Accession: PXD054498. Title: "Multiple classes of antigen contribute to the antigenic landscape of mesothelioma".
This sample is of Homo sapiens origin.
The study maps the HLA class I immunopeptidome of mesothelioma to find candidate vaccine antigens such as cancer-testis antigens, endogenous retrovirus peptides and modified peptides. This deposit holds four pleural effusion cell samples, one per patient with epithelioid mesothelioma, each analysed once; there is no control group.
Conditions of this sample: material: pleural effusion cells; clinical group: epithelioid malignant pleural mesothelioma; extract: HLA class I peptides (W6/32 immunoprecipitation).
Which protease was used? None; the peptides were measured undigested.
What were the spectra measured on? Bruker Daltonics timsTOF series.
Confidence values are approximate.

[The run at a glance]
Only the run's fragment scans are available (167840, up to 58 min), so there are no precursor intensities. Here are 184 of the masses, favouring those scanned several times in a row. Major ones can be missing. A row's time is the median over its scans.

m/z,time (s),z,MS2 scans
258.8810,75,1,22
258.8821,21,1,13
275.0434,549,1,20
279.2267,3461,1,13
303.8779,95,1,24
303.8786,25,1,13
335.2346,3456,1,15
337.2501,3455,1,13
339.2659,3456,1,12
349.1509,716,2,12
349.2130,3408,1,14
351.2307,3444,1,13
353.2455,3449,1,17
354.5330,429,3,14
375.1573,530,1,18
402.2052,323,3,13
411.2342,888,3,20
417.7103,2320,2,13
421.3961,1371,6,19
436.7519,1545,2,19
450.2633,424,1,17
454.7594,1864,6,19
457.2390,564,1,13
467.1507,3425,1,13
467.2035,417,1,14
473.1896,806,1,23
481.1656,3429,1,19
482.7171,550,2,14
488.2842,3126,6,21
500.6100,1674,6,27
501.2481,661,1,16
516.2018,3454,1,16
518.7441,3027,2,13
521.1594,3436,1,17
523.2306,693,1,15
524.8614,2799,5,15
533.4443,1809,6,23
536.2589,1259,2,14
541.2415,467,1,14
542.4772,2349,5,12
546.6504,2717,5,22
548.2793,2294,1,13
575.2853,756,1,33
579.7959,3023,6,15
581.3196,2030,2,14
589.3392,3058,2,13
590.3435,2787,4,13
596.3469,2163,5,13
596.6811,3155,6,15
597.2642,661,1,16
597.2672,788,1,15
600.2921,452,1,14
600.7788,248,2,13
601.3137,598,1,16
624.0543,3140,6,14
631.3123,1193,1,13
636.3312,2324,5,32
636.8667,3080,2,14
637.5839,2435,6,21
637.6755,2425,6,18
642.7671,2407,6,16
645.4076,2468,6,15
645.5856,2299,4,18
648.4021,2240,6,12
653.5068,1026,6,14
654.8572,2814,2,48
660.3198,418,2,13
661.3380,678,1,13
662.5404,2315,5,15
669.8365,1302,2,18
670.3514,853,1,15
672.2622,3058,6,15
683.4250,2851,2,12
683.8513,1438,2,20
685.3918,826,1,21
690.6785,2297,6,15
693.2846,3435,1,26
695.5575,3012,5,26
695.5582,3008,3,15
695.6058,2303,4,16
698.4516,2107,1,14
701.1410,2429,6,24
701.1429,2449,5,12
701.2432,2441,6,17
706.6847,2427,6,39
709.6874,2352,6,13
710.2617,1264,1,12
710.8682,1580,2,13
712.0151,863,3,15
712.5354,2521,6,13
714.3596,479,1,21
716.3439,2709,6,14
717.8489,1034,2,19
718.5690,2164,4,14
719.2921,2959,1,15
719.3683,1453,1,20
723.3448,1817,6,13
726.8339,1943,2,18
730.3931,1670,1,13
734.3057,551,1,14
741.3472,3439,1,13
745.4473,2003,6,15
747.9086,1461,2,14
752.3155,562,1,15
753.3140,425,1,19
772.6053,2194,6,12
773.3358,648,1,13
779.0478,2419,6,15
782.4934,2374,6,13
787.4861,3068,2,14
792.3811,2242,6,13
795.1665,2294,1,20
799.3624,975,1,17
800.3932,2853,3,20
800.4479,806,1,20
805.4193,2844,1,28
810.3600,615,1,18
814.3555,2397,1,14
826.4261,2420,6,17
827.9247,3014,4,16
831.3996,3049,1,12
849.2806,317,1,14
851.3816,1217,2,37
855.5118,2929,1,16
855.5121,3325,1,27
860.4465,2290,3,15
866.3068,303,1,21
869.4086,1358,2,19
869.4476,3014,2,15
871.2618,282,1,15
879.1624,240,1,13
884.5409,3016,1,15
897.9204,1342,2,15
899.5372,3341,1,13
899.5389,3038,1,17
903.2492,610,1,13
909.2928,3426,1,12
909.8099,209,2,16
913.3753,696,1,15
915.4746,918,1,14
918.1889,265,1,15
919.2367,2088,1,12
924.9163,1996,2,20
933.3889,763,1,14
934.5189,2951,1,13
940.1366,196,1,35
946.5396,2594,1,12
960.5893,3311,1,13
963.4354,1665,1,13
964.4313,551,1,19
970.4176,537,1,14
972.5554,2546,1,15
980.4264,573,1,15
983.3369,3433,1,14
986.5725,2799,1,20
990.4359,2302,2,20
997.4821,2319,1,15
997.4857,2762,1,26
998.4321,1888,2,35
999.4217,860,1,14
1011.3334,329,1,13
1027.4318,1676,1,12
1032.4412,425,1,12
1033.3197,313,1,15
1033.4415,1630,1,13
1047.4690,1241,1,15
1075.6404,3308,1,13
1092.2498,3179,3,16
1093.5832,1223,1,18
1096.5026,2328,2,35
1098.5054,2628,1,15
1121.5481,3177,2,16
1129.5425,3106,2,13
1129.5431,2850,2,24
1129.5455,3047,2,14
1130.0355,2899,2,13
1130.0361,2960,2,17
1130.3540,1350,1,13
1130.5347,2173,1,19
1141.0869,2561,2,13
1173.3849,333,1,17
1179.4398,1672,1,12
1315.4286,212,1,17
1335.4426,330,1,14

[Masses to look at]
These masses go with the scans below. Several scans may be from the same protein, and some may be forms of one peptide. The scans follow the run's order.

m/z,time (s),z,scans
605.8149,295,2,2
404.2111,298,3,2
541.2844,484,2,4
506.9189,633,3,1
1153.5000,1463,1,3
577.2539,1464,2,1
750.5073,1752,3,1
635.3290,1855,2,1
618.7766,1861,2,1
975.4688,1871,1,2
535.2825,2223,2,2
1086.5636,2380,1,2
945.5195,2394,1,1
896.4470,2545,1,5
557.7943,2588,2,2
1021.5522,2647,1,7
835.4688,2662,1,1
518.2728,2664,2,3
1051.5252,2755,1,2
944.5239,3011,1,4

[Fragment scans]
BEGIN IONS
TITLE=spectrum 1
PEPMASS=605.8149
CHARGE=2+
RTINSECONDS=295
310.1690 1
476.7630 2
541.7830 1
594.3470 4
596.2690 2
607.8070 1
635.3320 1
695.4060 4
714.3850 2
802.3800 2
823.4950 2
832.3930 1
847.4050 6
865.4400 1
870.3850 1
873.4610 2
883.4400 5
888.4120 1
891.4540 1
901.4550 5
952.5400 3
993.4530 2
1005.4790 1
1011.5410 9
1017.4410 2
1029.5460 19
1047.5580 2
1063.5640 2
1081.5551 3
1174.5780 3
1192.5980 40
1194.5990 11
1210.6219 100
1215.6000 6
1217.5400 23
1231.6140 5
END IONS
Annotated peaks:
m/z 310.1690: y2
m/z 594.3470: y5
m/z 695.4060: y6
m/z 823.4950: y7
m/z 952.5400: y8
m/z 476.7630: y8^2
m/z 1081.5551: y9
m/z 802.3800: b7
m/z 901.4550: b8
m/z 1029.5460: b9
m/z 1063.5640: y9-H2O
m/z 883.4400: b8-H2O
m/z 1011.5410: b9-H2O
m/z 873.4610: a8
m/z 1210.6219: p
Peptide call: EEEKTGKVKY
Certainty: 99%
Other candidates: -

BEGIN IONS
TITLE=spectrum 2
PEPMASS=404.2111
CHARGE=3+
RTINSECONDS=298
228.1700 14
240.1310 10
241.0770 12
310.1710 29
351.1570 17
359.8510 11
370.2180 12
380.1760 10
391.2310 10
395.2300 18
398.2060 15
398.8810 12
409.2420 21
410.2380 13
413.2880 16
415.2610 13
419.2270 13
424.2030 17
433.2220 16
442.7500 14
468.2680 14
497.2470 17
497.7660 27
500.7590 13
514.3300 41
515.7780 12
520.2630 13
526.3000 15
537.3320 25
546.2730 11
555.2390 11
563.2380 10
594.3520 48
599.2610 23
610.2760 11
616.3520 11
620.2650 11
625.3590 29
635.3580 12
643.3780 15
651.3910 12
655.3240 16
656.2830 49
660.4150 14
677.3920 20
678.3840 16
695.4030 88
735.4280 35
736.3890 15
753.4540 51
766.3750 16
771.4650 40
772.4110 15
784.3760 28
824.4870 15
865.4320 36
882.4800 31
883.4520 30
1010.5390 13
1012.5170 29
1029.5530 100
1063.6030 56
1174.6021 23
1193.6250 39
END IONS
The same neutral mass as scan 1, in a different charge state and at about the same time. Recurring here: scan 1's b9, y2, y5 and y6.
Annotated peaks:
m/z 310.1710: y2
m/z 409.2420: y3
m/z 537.3320: y4
m/z 594.3520: y5
m/z 695.4030: y6
m/z 1029.5530: b9
m/z 391.2310: y3-H2O
m/z 677.3920: y6-H2O
m/z 678.3840: y6-NH3
m/z 468.2680: y8-NH3^2
m/z 241.0770: b2-H2O
m/z 599.2610: b5-H2O
m/z 656.2830: b6-H2O
m/z 784.3760: b7-H2O
m/z 883.4520: b8-H2O
m/z 1012.5170: b9-NH3
m/z 398.2060: p-H2O^3
m/z 228.1700: int KV
m/z 413.2880: int GKVK
m/z 415.2610: int KTGK
m/z 410.2380: y3 isotope
Peptide call: EEEKTGKVKY
Certainty: 99%
Other candidates: -

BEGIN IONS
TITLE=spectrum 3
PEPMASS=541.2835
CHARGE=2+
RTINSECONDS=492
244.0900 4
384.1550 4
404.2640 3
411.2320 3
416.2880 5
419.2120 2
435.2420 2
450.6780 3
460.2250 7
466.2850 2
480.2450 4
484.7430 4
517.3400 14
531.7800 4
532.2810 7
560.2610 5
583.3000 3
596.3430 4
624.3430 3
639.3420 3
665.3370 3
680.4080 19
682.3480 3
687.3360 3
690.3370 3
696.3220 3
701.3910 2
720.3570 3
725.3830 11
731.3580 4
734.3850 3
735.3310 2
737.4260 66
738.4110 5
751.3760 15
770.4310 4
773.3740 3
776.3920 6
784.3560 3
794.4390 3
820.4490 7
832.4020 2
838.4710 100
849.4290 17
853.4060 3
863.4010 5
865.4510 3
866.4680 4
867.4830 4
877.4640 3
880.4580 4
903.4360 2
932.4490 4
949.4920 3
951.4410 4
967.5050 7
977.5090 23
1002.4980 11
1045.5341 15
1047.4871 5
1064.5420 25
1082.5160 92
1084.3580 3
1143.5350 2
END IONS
Annotated peaks:
m/z 416.2880: y3
m/z 517.3400: y4
m/z 680.4080: y5
m/z 737.4260: y6
m/z 838.4710: y7
m/z 967.5050: y8
m/z 244.0900: b2
m/z 820.4490: y7-H2O
m/z 411.2320: y7-NH3^2
m/z 949.4920: y8-H2O
m/z 384.1550: b4-H2O
m/z 932.4490: b8-H2O
m/z 532.2810: p-H2O^2
Peptide call: NETGYTKRL
Certainty: 99%
Other candidates: -

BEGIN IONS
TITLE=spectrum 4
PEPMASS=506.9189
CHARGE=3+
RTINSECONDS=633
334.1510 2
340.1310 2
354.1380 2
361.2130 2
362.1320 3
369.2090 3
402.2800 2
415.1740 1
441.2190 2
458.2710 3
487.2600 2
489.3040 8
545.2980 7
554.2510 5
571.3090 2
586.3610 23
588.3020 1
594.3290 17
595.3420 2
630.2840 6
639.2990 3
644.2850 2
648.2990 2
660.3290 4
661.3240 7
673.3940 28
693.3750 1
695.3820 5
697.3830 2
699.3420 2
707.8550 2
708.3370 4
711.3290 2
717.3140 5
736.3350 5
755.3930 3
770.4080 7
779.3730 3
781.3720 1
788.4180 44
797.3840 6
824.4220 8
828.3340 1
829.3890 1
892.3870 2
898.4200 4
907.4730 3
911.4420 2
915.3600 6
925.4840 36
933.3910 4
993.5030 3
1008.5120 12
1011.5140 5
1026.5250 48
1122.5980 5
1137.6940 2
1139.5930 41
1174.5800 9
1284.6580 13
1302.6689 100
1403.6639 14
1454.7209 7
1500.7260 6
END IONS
Annotated peaks:
m/z 402.2800: y3
m/z 489.3040: y4
m/z 586.3610: y5
m/z 673.3940: y6
m/z 788.4180: y7
m/z 925.4840: y8
m/z 1026.5250: y9
m/z 1139.5930: y10
m/z 1302.6689: y11
m/z 933.3910: b8
m/z 770.4080: y7-H2O
m/z 907.4730: y8-H2O
m/z 1008.5120: y9-H2O
m/z 1122.5980: y10-NH3
m/z 1284.6580: y11-H2O
m/z 362.1320: b3-H2O
m/z 828.3340: b7-H2O
m/z 354.1380: int THD
Peptide call: DTYLTHDSPSVRK
Certainty: 99%
Other candidates: -

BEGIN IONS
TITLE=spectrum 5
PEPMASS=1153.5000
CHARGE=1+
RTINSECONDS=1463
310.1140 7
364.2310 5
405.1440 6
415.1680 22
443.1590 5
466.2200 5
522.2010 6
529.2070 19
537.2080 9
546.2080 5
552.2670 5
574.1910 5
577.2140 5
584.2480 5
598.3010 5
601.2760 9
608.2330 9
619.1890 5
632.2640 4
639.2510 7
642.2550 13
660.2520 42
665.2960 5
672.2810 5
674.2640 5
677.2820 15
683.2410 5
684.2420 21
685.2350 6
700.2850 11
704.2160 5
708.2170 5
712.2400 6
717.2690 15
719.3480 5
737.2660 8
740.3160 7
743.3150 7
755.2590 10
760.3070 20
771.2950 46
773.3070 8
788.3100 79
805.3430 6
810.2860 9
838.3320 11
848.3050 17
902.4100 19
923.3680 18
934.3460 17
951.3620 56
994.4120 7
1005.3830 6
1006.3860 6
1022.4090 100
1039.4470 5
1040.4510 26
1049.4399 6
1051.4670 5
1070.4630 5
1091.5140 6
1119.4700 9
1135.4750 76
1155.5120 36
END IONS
Annotated peaks:
m/z 902.4100: y7
m/z 1039.4470: y8
m/z 415.1680: b3
m/z 529.2070: b4
m/z 660.2520: b5
m/z 788.3100: b6
m/z 951.3620: b7
m/z 1022.4090: b8
m/z 642.2550: b5-H2O
m/z 771.2950: b6-NH3
m/z 934.3460: b7-NH3
m/z 1005.3830: b8-NH3
m/z 632.2640: a5
m/z 760.3070: a6
m/z 923.3680: a7
m/z 994.4120: a8
m/z 1135.4750: p-H2O
m/z 537.2080: int YNMQ
m/z 546.2080: int HYNM
m/z 1006.3860: b8-NH3 isotope
Peptide call: NHYNMQYAL
Certainty: 99%
Other candidates: -

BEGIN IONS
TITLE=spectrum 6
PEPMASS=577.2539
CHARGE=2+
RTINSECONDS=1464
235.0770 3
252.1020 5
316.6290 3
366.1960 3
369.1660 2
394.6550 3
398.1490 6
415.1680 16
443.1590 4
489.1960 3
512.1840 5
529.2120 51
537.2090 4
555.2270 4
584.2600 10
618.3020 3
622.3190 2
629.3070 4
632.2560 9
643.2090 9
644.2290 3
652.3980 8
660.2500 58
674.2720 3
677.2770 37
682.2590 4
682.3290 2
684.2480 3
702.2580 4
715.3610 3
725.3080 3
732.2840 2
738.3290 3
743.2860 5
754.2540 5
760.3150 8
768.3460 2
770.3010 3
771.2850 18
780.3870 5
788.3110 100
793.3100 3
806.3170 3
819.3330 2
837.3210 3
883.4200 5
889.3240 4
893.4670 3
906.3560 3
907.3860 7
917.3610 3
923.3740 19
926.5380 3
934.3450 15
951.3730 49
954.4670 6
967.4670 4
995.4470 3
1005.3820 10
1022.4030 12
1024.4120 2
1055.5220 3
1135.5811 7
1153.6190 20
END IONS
Same neutral mass as scan 5, at another charge and at about the same time. Recurring here: scan 5's b3, b4, b5, b6, b7 and b8.
Annotated peaks:
m/z 366.1960: y3
m/z 252.1020: b2
m/z 415.1680: b3
m/z 529.2120: b4
m/z 660.2500: b5
m/z 788.3110: b6
m/z 394.6550: b6^2
m/z 951.3730: b7
m/z 1022.4030: b8
m/z 235.0770: b2-NH3
m/z 398.1490: b3-NH3
m/z 512.1840: b4-NH3
m/z 643.2090: b5-NH3
m/z 770.3010: b6-H2O
m/z 771.2850: b6-NH3
m/z 934.3450: b7-NH3
m/z 1005.3820: b8-NH3
m/z 632.2560: a5
m/z 760.3150: a6
m/z 923.3740: a7
m/z 537.2090: int YNMQ
Peptide call: NHYNMQYAL
Certainty: 99%
Other candidates: -

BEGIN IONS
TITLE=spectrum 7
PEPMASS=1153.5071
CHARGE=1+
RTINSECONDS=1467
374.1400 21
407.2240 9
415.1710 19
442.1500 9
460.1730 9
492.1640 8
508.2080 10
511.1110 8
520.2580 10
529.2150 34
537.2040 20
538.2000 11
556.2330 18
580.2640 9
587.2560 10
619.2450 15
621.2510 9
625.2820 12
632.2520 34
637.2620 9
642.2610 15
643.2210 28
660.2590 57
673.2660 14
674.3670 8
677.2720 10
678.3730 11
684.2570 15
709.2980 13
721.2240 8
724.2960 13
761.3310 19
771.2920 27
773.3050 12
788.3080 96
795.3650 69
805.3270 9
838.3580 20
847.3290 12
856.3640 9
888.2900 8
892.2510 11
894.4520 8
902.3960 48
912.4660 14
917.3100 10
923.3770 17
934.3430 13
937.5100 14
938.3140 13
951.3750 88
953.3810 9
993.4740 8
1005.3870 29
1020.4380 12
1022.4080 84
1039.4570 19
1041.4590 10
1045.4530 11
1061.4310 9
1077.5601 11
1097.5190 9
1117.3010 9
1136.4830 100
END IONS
Same neutral mass as scan 6, at another charge and at about the same time. Shared peaks include that scan's b3, b4, b5, b6, b7 and b8.
Annotated peaks:
m/z 625.2820: y5
m/z 902.3960: y7
m/z 1039.4570: y8
m/z 415.1710: b3
m/z 529.2150: b4
m/z 660.2590: b5
m/z 788.3080: b6
m/z 951.3750: b7
m/z 1022.4080: b8
m/z 643.2210: b5-NH3
m/z 771.2920: b6-NH3
m/z 934.3430: b7-NH3
m/z 1005.3870: b8-NH3
m/z 632.2520: a5
m/z 923.3770: a7
m/z 1136.4830: p-NH3
m/z 537.2040: int YNMQ
m/z 538.2000: int YNMQ isotope
Peptide call: NHYNMQYAL
Certainty: 99%
Other candidates: -

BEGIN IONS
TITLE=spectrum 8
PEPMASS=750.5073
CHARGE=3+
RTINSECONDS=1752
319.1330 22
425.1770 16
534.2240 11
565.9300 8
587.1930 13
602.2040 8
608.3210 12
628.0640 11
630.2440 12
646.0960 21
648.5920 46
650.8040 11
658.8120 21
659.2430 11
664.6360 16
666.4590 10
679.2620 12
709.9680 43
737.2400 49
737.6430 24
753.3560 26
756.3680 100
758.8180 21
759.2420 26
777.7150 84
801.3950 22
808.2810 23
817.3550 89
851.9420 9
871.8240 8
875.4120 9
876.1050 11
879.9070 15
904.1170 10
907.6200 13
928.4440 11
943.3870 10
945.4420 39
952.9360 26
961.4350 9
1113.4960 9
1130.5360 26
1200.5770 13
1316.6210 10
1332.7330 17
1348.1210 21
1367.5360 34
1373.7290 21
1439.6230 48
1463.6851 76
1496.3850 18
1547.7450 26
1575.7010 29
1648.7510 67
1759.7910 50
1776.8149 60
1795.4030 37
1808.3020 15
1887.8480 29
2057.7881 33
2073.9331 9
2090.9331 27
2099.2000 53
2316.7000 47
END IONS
Annotated peaks: none
Peptide call: no peptide assigned

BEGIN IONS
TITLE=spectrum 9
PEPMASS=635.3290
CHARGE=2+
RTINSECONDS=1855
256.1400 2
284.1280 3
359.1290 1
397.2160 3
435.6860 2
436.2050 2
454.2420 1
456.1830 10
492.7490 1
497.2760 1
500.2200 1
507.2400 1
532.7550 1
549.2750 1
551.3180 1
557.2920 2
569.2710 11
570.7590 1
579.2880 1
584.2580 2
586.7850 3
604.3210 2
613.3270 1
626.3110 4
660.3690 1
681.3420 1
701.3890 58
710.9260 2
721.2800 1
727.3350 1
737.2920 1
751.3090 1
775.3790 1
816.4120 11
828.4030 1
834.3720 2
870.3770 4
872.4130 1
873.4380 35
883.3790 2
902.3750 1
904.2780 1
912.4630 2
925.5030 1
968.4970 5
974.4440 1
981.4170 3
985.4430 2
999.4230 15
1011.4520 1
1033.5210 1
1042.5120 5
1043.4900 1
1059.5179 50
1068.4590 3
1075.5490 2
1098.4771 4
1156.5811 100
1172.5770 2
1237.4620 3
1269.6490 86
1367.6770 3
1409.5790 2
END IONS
Annotated peaks:
m/z 604.3210: y5
m/z 701.3890: y6
m/z 816.4120: y7
m/z 873.4380: y8
m/z 1059.5179: y9
m/z 1156.5811: y10
m/z 397.2160: b3
m/z 454.2420: b4
m/z 569.2710: b5
m/z 1042.5120: y9-NH3
m/z 626.3110: p-H2O^2
m/z 1269.6490: p
m/z 359.1290: int WGD
m/z 456.1830: int PWGD
Peptide call: LPWGDPSQITR
Certainty: 99%
Other candidates: -

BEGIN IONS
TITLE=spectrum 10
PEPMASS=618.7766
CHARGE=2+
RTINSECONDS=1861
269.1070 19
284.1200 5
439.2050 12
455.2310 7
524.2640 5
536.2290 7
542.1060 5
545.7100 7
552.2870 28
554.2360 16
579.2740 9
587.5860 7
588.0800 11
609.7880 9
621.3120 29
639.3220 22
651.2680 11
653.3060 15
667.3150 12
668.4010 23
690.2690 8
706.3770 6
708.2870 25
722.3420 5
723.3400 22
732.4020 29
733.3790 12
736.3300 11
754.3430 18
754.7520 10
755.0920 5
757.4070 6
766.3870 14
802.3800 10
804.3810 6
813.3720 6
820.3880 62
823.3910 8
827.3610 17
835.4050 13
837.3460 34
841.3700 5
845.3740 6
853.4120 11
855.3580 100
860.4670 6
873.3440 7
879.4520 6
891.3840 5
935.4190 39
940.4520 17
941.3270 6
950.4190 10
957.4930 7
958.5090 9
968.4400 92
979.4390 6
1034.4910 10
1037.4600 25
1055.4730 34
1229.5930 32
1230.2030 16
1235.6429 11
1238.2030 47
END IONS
Annotated peaks:
m/z 269.1070: y2
m/z 723.3400: y6
m/z 820.3880: y7
m/z 935.4190: y8
m/z 1034.4910: y9
m/z 651.2680: b6
m/z 708.2870: b7
m/z 855.3580: b8
m/z 968.4400: b9
m/z 1055.4730: b10
m/z 802.3800: y7-H2O
m/z 284.1200: b3-H2O
m/z 837.3460: b8-H2O
m/z 950.4190: b9-H2O
m/z 1037.4600: b10-H2O
m/z 827.3610: a8
m/z 940.4520: a9
m/z 439.2050: int PHGF
m/z 455.2310: int HGFI
m/z 552.2870: int PHGFI
m/z 639.3220: int PHGFIS
Peptide call: DSVDPHGFISY
Certainty: 99%
Other candidates: -

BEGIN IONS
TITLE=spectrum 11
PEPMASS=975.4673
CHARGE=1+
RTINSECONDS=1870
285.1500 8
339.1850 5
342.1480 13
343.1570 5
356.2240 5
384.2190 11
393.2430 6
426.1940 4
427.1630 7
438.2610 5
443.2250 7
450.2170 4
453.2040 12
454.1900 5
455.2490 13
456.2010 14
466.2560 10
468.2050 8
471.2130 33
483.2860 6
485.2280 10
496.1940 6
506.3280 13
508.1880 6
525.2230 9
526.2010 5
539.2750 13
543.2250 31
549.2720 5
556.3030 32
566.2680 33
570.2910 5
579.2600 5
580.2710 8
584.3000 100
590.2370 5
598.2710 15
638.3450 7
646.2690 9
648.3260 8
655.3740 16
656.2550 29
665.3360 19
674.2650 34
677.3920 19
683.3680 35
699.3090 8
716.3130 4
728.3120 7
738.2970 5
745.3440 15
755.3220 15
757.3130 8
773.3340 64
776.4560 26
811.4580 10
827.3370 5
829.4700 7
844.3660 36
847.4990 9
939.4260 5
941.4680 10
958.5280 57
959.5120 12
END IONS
Annotated peaks:
m/z 342.1480: b3
m/z 456.2010: b4
m/z 543.2250: b5
m/z 674.2650: b6
m/z 773.3340: b7
m/z 844.3660: b8
m/z 525.2230: b5-H2O
m/z 526.2010: b5-NH3
m/z 656.2550: b6-H2O
m/z 755.3220: b7-H2O
m/z 827.3370: b8-NH3
m/z 646.2690: a6
m/z 745.3440: a7
m/z 343.1570: b3 isotope
Peptide call: GHFNSMVAL
Certainty: 99%
Other candidates: -

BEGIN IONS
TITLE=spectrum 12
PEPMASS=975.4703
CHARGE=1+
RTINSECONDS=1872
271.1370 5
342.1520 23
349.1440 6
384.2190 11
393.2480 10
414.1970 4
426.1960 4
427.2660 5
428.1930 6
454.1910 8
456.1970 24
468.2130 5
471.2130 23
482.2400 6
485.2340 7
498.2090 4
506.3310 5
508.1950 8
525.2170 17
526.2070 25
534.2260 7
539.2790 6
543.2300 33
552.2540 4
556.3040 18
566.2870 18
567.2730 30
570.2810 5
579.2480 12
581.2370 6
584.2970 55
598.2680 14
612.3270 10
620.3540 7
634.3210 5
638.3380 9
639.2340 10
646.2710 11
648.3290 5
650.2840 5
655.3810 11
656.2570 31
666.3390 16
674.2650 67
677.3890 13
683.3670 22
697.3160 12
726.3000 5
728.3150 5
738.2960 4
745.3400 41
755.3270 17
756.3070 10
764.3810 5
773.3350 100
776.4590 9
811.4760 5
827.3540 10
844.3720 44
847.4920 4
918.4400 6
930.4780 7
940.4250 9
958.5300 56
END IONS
Same precursor as scan 11 and at about the same time. The peaks in common include scan 11's b3, b4, b5, b6, b7 and b8.
Annotated peaks:
m/z 634.3210: y6
m/z 918.4400: y8
m/z 342.1520: b3
m/z 456.1970: b4
m/z 543.2300: b5
m/z 674.2650: b6
m/z 773.3350: b7
m/z 844.3720: b8
m/z 525.2170: b5-H2O
m/z 526.2070: b5-NH3
m/z 656.2570: b6-H2O
m/z 755.3270: b7-H2O
m/z 756.3070: b7-NH3
m/z 827.3540: b8-NH3
m/z 646.2710: a6
m/z 745.3400: a7
m/z 349.1440: int FNS
Peptide call: GHFNSMVAL
Certainty: 99%
Other candidates: -

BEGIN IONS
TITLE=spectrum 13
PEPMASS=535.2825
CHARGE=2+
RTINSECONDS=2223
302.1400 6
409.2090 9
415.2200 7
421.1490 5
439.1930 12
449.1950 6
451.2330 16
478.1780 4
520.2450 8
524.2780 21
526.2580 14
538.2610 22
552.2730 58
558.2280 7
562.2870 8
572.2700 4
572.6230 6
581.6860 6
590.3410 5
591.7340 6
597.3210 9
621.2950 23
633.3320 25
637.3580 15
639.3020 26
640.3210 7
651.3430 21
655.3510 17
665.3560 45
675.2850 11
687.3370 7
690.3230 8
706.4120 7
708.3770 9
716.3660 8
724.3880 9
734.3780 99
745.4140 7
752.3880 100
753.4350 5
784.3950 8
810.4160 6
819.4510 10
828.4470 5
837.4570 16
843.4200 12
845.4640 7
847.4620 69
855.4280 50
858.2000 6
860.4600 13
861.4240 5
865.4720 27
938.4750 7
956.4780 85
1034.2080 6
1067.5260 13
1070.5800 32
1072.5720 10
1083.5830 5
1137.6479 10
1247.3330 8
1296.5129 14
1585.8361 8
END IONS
Annotated peaks:
m/z 655.3510: y5
m/z 784.3950: y6
m/z 855.4280: y7
m/z 956.4780: y8
m/z 415.2200: b4
m/z 552.2730: b5
m/z 665.3560: b6
m/z 752.3880: b7
m/z 865.4720: b8
m/z 734.3780: b7-H2O
m/z 847.4620: b8-H2O
m/z 524.2780: a5
m/z 637.3580: a6
m/z 724.3880: a7
m/z 439.1930: int TAEH
m/z 451.2330: int AEHI
Peptide call: ITAEHISIW
Certainty: 99%
Other candidates: -

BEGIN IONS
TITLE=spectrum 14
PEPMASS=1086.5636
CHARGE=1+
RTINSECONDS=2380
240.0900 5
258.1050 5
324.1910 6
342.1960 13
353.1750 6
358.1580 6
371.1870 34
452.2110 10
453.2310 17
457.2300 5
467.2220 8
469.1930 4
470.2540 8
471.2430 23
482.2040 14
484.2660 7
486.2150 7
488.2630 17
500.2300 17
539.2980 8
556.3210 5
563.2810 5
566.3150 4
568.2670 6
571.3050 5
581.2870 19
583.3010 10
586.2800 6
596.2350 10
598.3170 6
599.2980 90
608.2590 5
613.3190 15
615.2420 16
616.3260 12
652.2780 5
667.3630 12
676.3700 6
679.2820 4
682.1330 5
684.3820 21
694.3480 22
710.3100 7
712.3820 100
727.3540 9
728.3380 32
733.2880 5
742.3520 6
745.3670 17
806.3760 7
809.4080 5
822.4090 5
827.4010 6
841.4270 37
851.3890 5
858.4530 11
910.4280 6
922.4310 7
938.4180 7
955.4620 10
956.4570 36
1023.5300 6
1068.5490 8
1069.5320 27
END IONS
Annotated peaks:
m/z 488.2630: y4
m/z 616.3260: y5
m/z 745.3670: y6
m/z 858.4530: y7
m/z 342.1960: b3
m/z 471.2430: b4
m/z 599.2980: b5
m/z 712.3820: b6
m/z 841.4270: b7
m/z 955.4620: b8
m/z 470.2540: y4-H2O
m/z 598.3170: y5-H2O
m/z 727.3540: y6-H2O
m/z 728.3380: y6-NH3
m/z 453.2310: b4-H2O
m/z 581.2870: b5-H2O
m/z 571.3050: a5
m/z 684.3820: a6
m/z 1068.5490: p-H2O
m/z 1069.5320: p-NH3
m/z 258.1050: int EQ
m/z 353.1750: int IEQ-H2O
m/z 371.1870: int IEQ
m/z 484.2660: int IEQI
m/z 500.2300: int EQIE
Peptide call: EVIEQIENL
Certainty: 99%
Other candidates: -

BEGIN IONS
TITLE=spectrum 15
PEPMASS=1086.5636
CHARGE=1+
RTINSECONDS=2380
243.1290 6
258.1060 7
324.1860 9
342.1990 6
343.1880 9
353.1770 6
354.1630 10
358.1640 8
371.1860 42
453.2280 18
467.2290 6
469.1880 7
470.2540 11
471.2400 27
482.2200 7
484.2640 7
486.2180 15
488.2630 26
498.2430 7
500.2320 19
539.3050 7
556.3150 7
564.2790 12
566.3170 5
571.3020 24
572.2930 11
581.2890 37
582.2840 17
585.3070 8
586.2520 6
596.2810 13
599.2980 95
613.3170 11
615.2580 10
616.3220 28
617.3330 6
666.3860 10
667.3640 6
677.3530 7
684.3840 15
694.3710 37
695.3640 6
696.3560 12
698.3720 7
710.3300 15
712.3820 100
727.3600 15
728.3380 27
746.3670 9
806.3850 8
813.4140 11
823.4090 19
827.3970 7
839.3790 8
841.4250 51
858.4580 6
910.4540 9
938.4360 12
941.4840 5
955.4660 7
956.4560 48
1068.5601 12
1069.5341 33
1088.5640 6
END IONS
Same precursor as scan 14 and at about the same time. Recurring here: that scan's b4, b5, b6, b7, b8, y4, y5 and y7.
Annotated peaks:
m/z 488.2630: y4
m/z 616.3220: y5
m/z 858.4580: y7
m/z 342.1990: b3
m/z 471.2400: b4
m/z 599.2980: b5
m/z 712.3820: b6
m/z 841.4250: b7
m/z 955.4660: b8
m/z 470.2540: y4-H2O
m/z 727.3600: y6-H2O
m/z 728.3380: y6-NH3
m/z 453.2280: b4-H2O
m/z 581.2890: b5-H2O
m/z 694.3710: b6-H2O
m/z 823.4090: b7-H2O
m/z 938.4360: b8-NH3
m/z 571.3020: a5
m/z 684.3840: a6
m/z 1068.5601: p-H2O
m/z 1069.5341: p-NH3
m/z 243.1290: int IE
m/z 258.1060: int EQ
m/z 353.1770: int IEQ-H2O
m/z 371.1860: int IEQ
m/z 500.2320: int EQIE
m/z 582.2840: b5-H2O isotope
m/z 617.3330: y5 isotope
m/z 695.3640: b6-H2O isotope
Peptide call: EVIEQIENL
Certainty: 99%
Other candidates: -

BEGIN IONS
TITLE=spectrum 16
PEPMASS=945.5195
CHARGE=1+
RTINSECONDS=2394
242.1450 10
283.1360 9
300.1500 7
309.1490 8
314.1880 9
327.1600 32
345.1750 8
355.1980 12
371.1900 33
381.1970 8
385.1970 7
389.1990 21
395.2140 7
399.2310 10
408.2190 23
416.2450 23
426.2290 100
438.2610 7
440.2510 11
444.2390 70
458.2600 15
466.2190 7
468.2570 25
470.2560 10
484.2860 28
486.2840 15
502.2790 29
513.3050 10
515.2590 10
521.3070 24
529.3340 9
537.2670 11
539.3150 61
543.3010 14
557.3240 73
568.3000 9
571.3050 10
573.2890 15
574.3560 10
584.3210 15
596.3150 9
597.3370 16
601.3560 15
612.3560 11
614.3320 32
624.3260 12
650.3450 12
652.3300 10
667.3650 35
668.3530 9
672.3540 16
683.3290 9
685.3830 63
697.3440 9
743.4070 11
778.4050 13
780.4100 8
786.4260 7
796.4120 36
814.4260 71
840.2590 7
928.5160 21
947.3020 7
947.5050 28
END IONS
Annotated peaks:
m/z 389.1990: y3
m/z 502.2790: y4
m/z 601.3560: y5
m/z 345.1750: b3
m/z 444.2390: b4
m/z 557.3240: b5
m/z 685.3830: b6
m/z 814.4260: b7
m/z 371.1900: y3-H2O
m/z 584.3210: y5-NH3
m/z 426.2290: b4-H2O
m/z 539.3150: b5-H2O
m/z 667.3650: b6-H2O
m/z 668.3530: b6-NH3
m/z 796.4120: b7-H2O
m/z 416.2450: a4
m/z 529.3340: a5
m/z 786.4260: a7
m/z 242.1450: int IQ
m/z 470.2560: int VIQE
Peptide call: EKSVIQEI
Certainty: 90%
Other candidates: -

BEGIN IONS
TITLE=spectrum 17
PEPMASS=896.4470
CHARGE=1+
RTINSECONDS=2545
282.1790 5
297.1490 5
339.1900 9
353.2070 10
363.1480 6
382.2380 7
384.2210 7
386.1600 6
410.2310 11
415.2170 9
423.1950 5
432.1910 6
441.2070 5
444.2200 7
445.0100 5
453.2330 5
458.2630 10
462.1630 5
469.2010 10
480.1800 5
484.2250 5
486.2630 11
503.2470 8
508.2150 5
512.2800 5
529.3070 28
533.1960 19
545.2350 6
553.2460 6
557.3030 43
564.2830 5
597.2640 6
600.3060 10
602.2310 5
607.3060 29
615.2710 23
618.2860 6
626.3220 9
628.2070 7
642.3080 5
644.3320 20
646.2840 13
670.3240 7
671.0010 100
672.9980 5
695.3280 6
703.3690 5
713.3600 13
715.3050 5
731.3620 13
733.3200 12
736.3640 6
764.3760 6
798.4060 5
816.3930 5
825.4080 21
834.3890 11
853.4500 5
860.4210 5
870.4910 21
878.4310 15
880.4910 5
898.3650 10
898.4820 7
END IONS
Annotated peaks:
m/z 615.2710: y6
m/z 825.4080: y8
m/z 282.1790: b3
m/z 353.2070: b4
m/z 410.2310: b5
m/z 557.3030: b6
m/z 644.3320: b7
m/z 731.3620: b8
m/z 469.2010: y4-H2O
m/z 597.2640: y6-H2O
m/z 626.3220: b7-H2O
m/z 713.3600: b8-H2O
m/z 382.2380: a5
m/z 529.3070: a6
m/z 703.3690: a8
m/z 878.4310: p-H2O
m/z 486.2630: int PIAGF
Peptide call: APIAGFSSF
Certainty: 95%
Other candidates: -

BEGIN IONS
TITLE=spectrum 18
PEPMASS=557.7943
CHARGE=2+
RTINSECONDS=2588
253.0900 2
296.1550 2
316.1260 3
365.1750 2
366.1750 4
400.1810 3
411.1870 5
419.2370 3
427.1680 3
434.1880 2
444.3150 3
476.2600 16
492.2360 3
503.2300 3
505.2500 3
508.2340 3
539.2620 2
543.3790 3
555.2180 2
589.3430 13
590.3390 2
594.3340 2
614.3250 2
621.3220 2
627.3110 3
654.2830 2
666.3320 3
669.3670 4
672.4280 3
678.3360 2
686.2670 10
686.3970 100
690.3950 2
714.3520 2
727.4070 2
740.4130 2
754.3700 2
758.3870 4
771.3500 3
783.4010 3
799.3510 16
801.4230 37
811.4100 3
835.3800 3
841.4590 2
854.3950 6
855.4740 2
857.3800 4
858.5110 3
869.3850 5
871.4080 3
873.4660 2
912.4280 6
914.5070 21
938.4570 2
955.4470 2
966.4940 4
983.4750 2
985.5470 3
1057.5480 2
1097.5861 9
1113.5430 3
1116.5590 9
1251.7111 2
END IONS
Annotated peaks:
m/z 419.2370: y3
m/z 476.2600: y4
m/z 589.3430: y5
m/z 686.3970: y6
m/z 801.4230: y7
m/z 914.5070: y8
m/z 985.5470: y9
m/z 669.3670: y6-NH3
m/z 783.4010: y7-H2O
m/z 296.1550: b3-H2O
m/z 411.1870: b4-H2O
m/z 508.2340: b5-H2O
m/z 621.3220: b6-H2O
m/z 678.3360: b7-H2O
m/z 590.3390: y5 isotope
Peptide call: EALDPLGIMR
Certainty: 99%
Other candidates: -

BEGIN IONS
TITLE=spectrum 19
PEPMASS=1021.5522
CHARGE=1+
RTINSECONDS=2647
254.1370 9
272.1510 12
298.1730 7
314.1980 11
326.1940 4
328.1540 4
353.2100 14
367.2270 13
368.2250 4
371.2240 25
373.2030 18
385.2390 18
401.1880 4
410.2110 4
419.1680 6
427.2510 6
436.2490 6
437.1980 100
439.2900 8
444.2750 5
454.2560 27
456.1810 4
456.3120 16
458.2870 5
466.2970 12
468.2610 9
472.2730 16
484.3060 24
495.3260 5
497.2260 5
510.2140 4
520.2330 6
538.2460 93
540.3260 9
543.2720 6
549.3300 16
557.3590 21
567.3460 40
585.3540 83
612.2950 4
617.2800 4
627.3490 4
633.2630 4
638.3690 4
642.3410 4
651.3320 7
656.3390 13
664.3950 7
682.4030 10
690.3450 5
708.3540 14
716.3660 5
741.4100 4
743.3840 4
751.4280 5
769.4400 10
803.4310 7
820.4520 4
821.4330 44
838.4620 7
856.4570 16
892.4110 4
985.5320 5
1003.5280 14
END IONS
Annotated peaks:
m/z 437.1980: y4
m/z 538.2460: y5
m/z 651.3320: y6
m/z 708.3540: y7
m/z 821.4330: y8
m/z 314.1980: b3
m/z 371.2240: b4
m/z 484.3060: b5
m/z 585.3540: b6
m/z 682.4030: b7
m/z 769.4400: b8
m/z 856.4570: b9
m/z 520.2330: y5-H2O
m/z 690.3450: y7-H2O
m/z 803.4310: y8-H2O
m/z 466.2970: b5-H2O
m/z 567.3460: b6-H2O
m/z 664.3950: b7-H2O
m/z 751.4280: b8-H2O
m/z 838.4620: b9-H2O
m/z 456.3120: a5
m/z 557.3590: a6
m/z 1003.5280: p-H2O
m/z 385.2390: int IGIT
Peptide call: TVIGITPSSF
Certainty: 99%
Other candidates: -

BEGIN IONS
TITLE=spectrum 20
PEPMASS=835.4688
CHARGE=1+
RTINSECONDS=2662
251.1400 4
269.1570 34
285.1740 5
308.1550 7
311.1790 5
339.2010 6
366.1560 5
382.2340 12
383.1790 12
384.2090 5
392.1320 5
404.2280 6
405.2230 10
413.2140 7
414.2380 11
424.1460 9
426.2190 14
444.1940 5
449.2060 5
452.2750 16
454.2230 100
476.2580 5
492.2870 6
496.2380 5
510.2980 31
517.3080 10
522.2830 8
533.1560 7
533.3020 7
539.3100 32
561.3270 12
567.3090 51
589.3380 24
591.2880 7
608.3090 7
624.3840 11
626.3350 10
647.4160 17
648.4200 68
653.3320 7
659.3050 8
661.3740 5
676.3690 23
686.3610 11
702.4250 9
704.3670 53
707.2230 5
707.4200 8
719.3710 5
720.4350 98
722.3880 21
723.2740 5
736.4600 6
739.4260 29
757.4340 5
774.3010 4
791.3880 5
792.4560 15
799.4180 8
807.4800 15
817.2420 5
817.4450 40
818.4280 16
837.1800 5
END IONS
Annotated peaks:
m/z 269.1570: y2
m/z 382.2340: y3
m/z 510.2980: y5
m/z 720.4350: y7
m/z 383.1790: b4
m/z 454.2230: b5
m/z 567.3090: b6
m/z 704.3670: b7
m/z 686.3610: b7-H2O
m/z 539.3100: a6
m/z 676.3690: a7
m/z 817.4450: p-H2O
m/z 818.4280: p-NH3
m/z 339.2010: int PLGA
m/z 452.2750: int PLGAI
m/z 589.3380: int PLGAIH
Peptide call: DPLGAIHL
Certainty: 99%
Other candidates: -

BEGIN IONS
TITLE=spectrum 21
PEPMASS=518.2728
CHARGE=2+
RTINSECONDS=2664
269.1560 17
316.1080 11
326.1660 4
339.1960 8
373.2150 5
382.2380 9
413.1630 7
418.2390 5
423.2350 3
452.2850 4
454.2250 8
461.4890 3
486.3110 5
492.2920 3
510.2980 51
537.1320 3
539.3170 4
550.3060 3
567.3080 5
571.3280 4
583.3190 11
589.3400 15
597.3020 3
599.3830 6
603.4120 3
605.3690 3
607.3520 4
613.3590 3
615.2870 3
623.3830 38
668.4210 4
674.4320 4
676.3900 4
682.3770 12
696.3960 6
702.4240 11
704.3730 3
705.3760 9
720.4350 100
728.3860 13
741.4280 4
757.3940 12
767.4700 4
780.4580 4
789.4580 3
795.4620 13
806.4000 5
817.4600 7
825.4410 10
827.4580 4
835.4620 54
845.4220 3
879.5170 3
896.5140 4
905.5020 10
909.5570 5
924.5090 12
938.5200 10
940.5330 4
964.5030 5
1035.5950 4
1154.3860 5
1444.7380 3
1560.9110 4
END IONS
Against scan 20, this peptide measures about 200.07 Da heavier. Shared peaks include scan 20's y2, y3, y5 and y7.
Annotated peaks:
m/z 269.1560: y2
m/z 382.2380: y3
m/z 510.2980: y5
m/z 623.3830: y6
m/z 720.4350: y7
m/z 835.4620: y8
m/z 418.2390: y8^2
m/z 964.5030: y9
m/z 316.1080: b3
m/z 413.1630: b4
m/z 817.4600: y8-H2O
m/z 326.1660: int DPL
m/z 339.1960: int PLGA
m/z 452.2850: int PLGAI
m/z 589.3400: int PLGAIH
Peptide call: AEDPLGAIHL
Certainty: 99%
Other candidates: -

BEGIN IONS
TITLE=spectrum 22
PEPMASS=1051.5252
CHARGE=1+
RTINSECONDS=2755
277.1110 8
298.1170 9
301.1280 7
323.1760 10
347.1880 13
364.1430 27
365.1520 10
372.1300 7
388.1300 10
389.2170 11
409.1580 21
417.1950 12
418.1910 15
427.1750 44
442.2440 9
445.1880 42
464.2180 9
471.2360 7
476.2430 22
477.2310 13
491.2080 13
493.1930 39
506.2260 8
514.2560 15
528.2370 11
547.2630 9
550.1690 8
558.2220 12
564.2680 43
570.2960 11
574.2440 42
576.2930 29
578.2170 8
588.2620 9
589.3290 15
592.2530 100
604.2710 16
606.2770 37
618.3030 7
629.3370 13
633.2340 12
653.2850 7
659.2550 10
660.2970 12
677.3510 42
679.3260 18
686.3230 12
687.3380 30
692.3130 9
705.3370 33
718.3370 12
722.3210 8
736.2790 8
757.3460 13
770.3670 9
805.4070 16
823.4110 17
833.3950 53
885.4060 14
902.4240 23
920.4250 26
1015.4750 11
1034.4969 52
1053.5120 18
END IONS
Annotated peaks:
m/z 347.1880: y3
m/z 823.4110: y7
m/z 445.1880: b4
m/z 592.2530: b5
m/z 705.3370: b6
m/z 833.3950: b7
m/z 920.4250: b8
m/z 589.3290: y5-H2O
m/z 805.4070: y7-H2O
m/z 427.1750: b4-H2O
m/z 574.2440: b5-H2O
m/z 417.1950: a4
m/z 564.2680: a5
m/z 677.3510: a6
m/z 1034.4969: p-NH3
m/z 277.1110: int EF
m/z 364.1430: int SEF
m/z 389.2170: int FIQ
m/z 476.2430: int FIQS
m/z 477.2310: int SEFI
m/z 365.1520: int SEF isotope
Peptide call: EVSEFIQSL
Certainty: 99%
Other candidates: -

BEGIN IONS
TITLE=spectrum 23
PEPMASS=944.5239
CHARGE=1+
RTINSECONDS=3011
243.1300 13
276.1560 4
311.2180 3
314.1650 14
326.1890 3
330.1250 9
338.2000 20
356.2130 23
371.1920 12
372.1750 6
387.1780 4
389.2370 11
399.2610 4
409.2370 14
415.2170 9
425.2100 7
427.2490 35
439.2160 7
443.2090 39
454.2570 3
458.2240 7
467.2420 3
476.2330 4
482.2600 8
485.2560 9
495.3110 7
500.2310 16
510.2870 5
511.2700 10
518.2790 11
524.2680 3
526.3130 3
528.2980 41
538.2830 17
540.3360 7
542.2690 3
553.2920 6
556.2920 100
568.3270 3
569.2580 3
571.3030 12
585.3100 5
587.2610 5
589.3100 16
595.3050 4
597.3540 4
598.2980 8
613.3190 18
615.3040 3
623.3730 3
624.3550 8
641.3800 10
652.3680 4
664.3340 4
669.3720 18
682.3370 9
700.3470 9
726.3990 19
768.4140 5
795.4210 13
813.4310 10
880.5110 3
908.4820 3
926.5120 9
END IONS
Annotated peaks:
m/z 276.1560: y3
m/z 389.2370: y4
m/z 518.2790: y5
m/z 589.3100: y6
m/z 243.1300: b2
m/z 356.2130: b3
m/z 427.2490: b4
m/z 556.2920: b5
m/z 669.3720: b6
m/z 726.3990: b7
m/z 813.4310: b8
m/z 571.3030: y6-H2O
m/z 409.2370: b4-H2O
m/z 538.2830: b5-H2O
m/z 795.4210: b8-H2O
m/z 399.2610: a4
m/z 528.2980: a5
m/z 641.3800: a6
m/z 926.5120: p-H2O
m/z 314.1650: int IAE
m/z 371.1920: int AEIG
m/z 387.1780: int EIGS
Peptide call: ELIAEIGSL
Certainty: 95%
Other candidates: LELATLGDL - 5%
More than one peptide fits the precursor and some of the fragments.

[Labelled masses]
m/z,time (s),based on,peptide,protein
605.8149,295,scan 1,EEEKTGKVKY,PWP2
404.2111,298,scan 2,EEEKTGKVKY,PWP2
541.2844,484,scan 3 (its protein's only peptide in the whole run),NETGYTKRL,RBBP6 (rests on one peptide)
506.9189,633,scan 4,DTYLTHDSPSVRK,SNRPC
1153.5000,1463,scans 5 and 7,NHYNMQYAL,PWP2
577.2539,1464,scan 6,NHYNMQYAL,PWP2
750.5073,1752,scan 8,unlabelled,-
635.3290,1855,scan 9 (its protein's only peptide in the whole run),LPWGDPSQITR,RNF138 (rests on one peptide)
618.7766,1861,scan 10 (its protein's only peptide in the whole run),DSVDPHGFISY,TIMM50 (rests on one peptide)
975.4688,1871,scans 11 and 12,GHFNSMVAL,PWP2
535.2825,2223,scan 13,ITAEHISIW,INTS8
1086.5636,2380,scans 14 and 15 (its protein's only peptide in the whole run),EVIEQIENL,NKTR (rests on one peptide)
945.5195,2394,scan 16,EKSVIQEI,-
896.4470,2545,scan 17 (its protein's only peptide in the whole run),APIAGFSSF,SDK2 (rests on one peptide)
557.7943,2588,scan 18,EALDPLGIMR,HS1BP3
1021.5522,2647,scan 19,TVIGITPSSF,RRN3
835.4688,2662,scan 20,DPLGAIHL,PLEK
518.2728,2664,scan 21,AEDPLGAIHL,PLEK
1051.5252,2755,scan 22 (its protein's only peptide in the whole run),EVSEFIQSL,L3MBTL3 (rests on one peptide)
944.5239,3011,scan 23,ELIAEIGSL,INTS8

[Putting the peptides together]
- Scans 1, 2, 5, 6, 7, 11 and 12: 3 peptides of Periodic tryptophan protein 2 homolog (PWP2, Q15269). These scans cover residues 265-274, 371-379 and 866-874 of its 919 residues.
- Scans 13 and 23: 2 peptides of Integrator complex subunit 8 (INTS8, Q75QN2). These scans cover residues 283-291 and 791-799 of its 995 residues.
- Scans 20 and 21: 2 peptides of Pleckstrin (PLEK, P08567). These scans cover residues 283-292 of its 350 residues.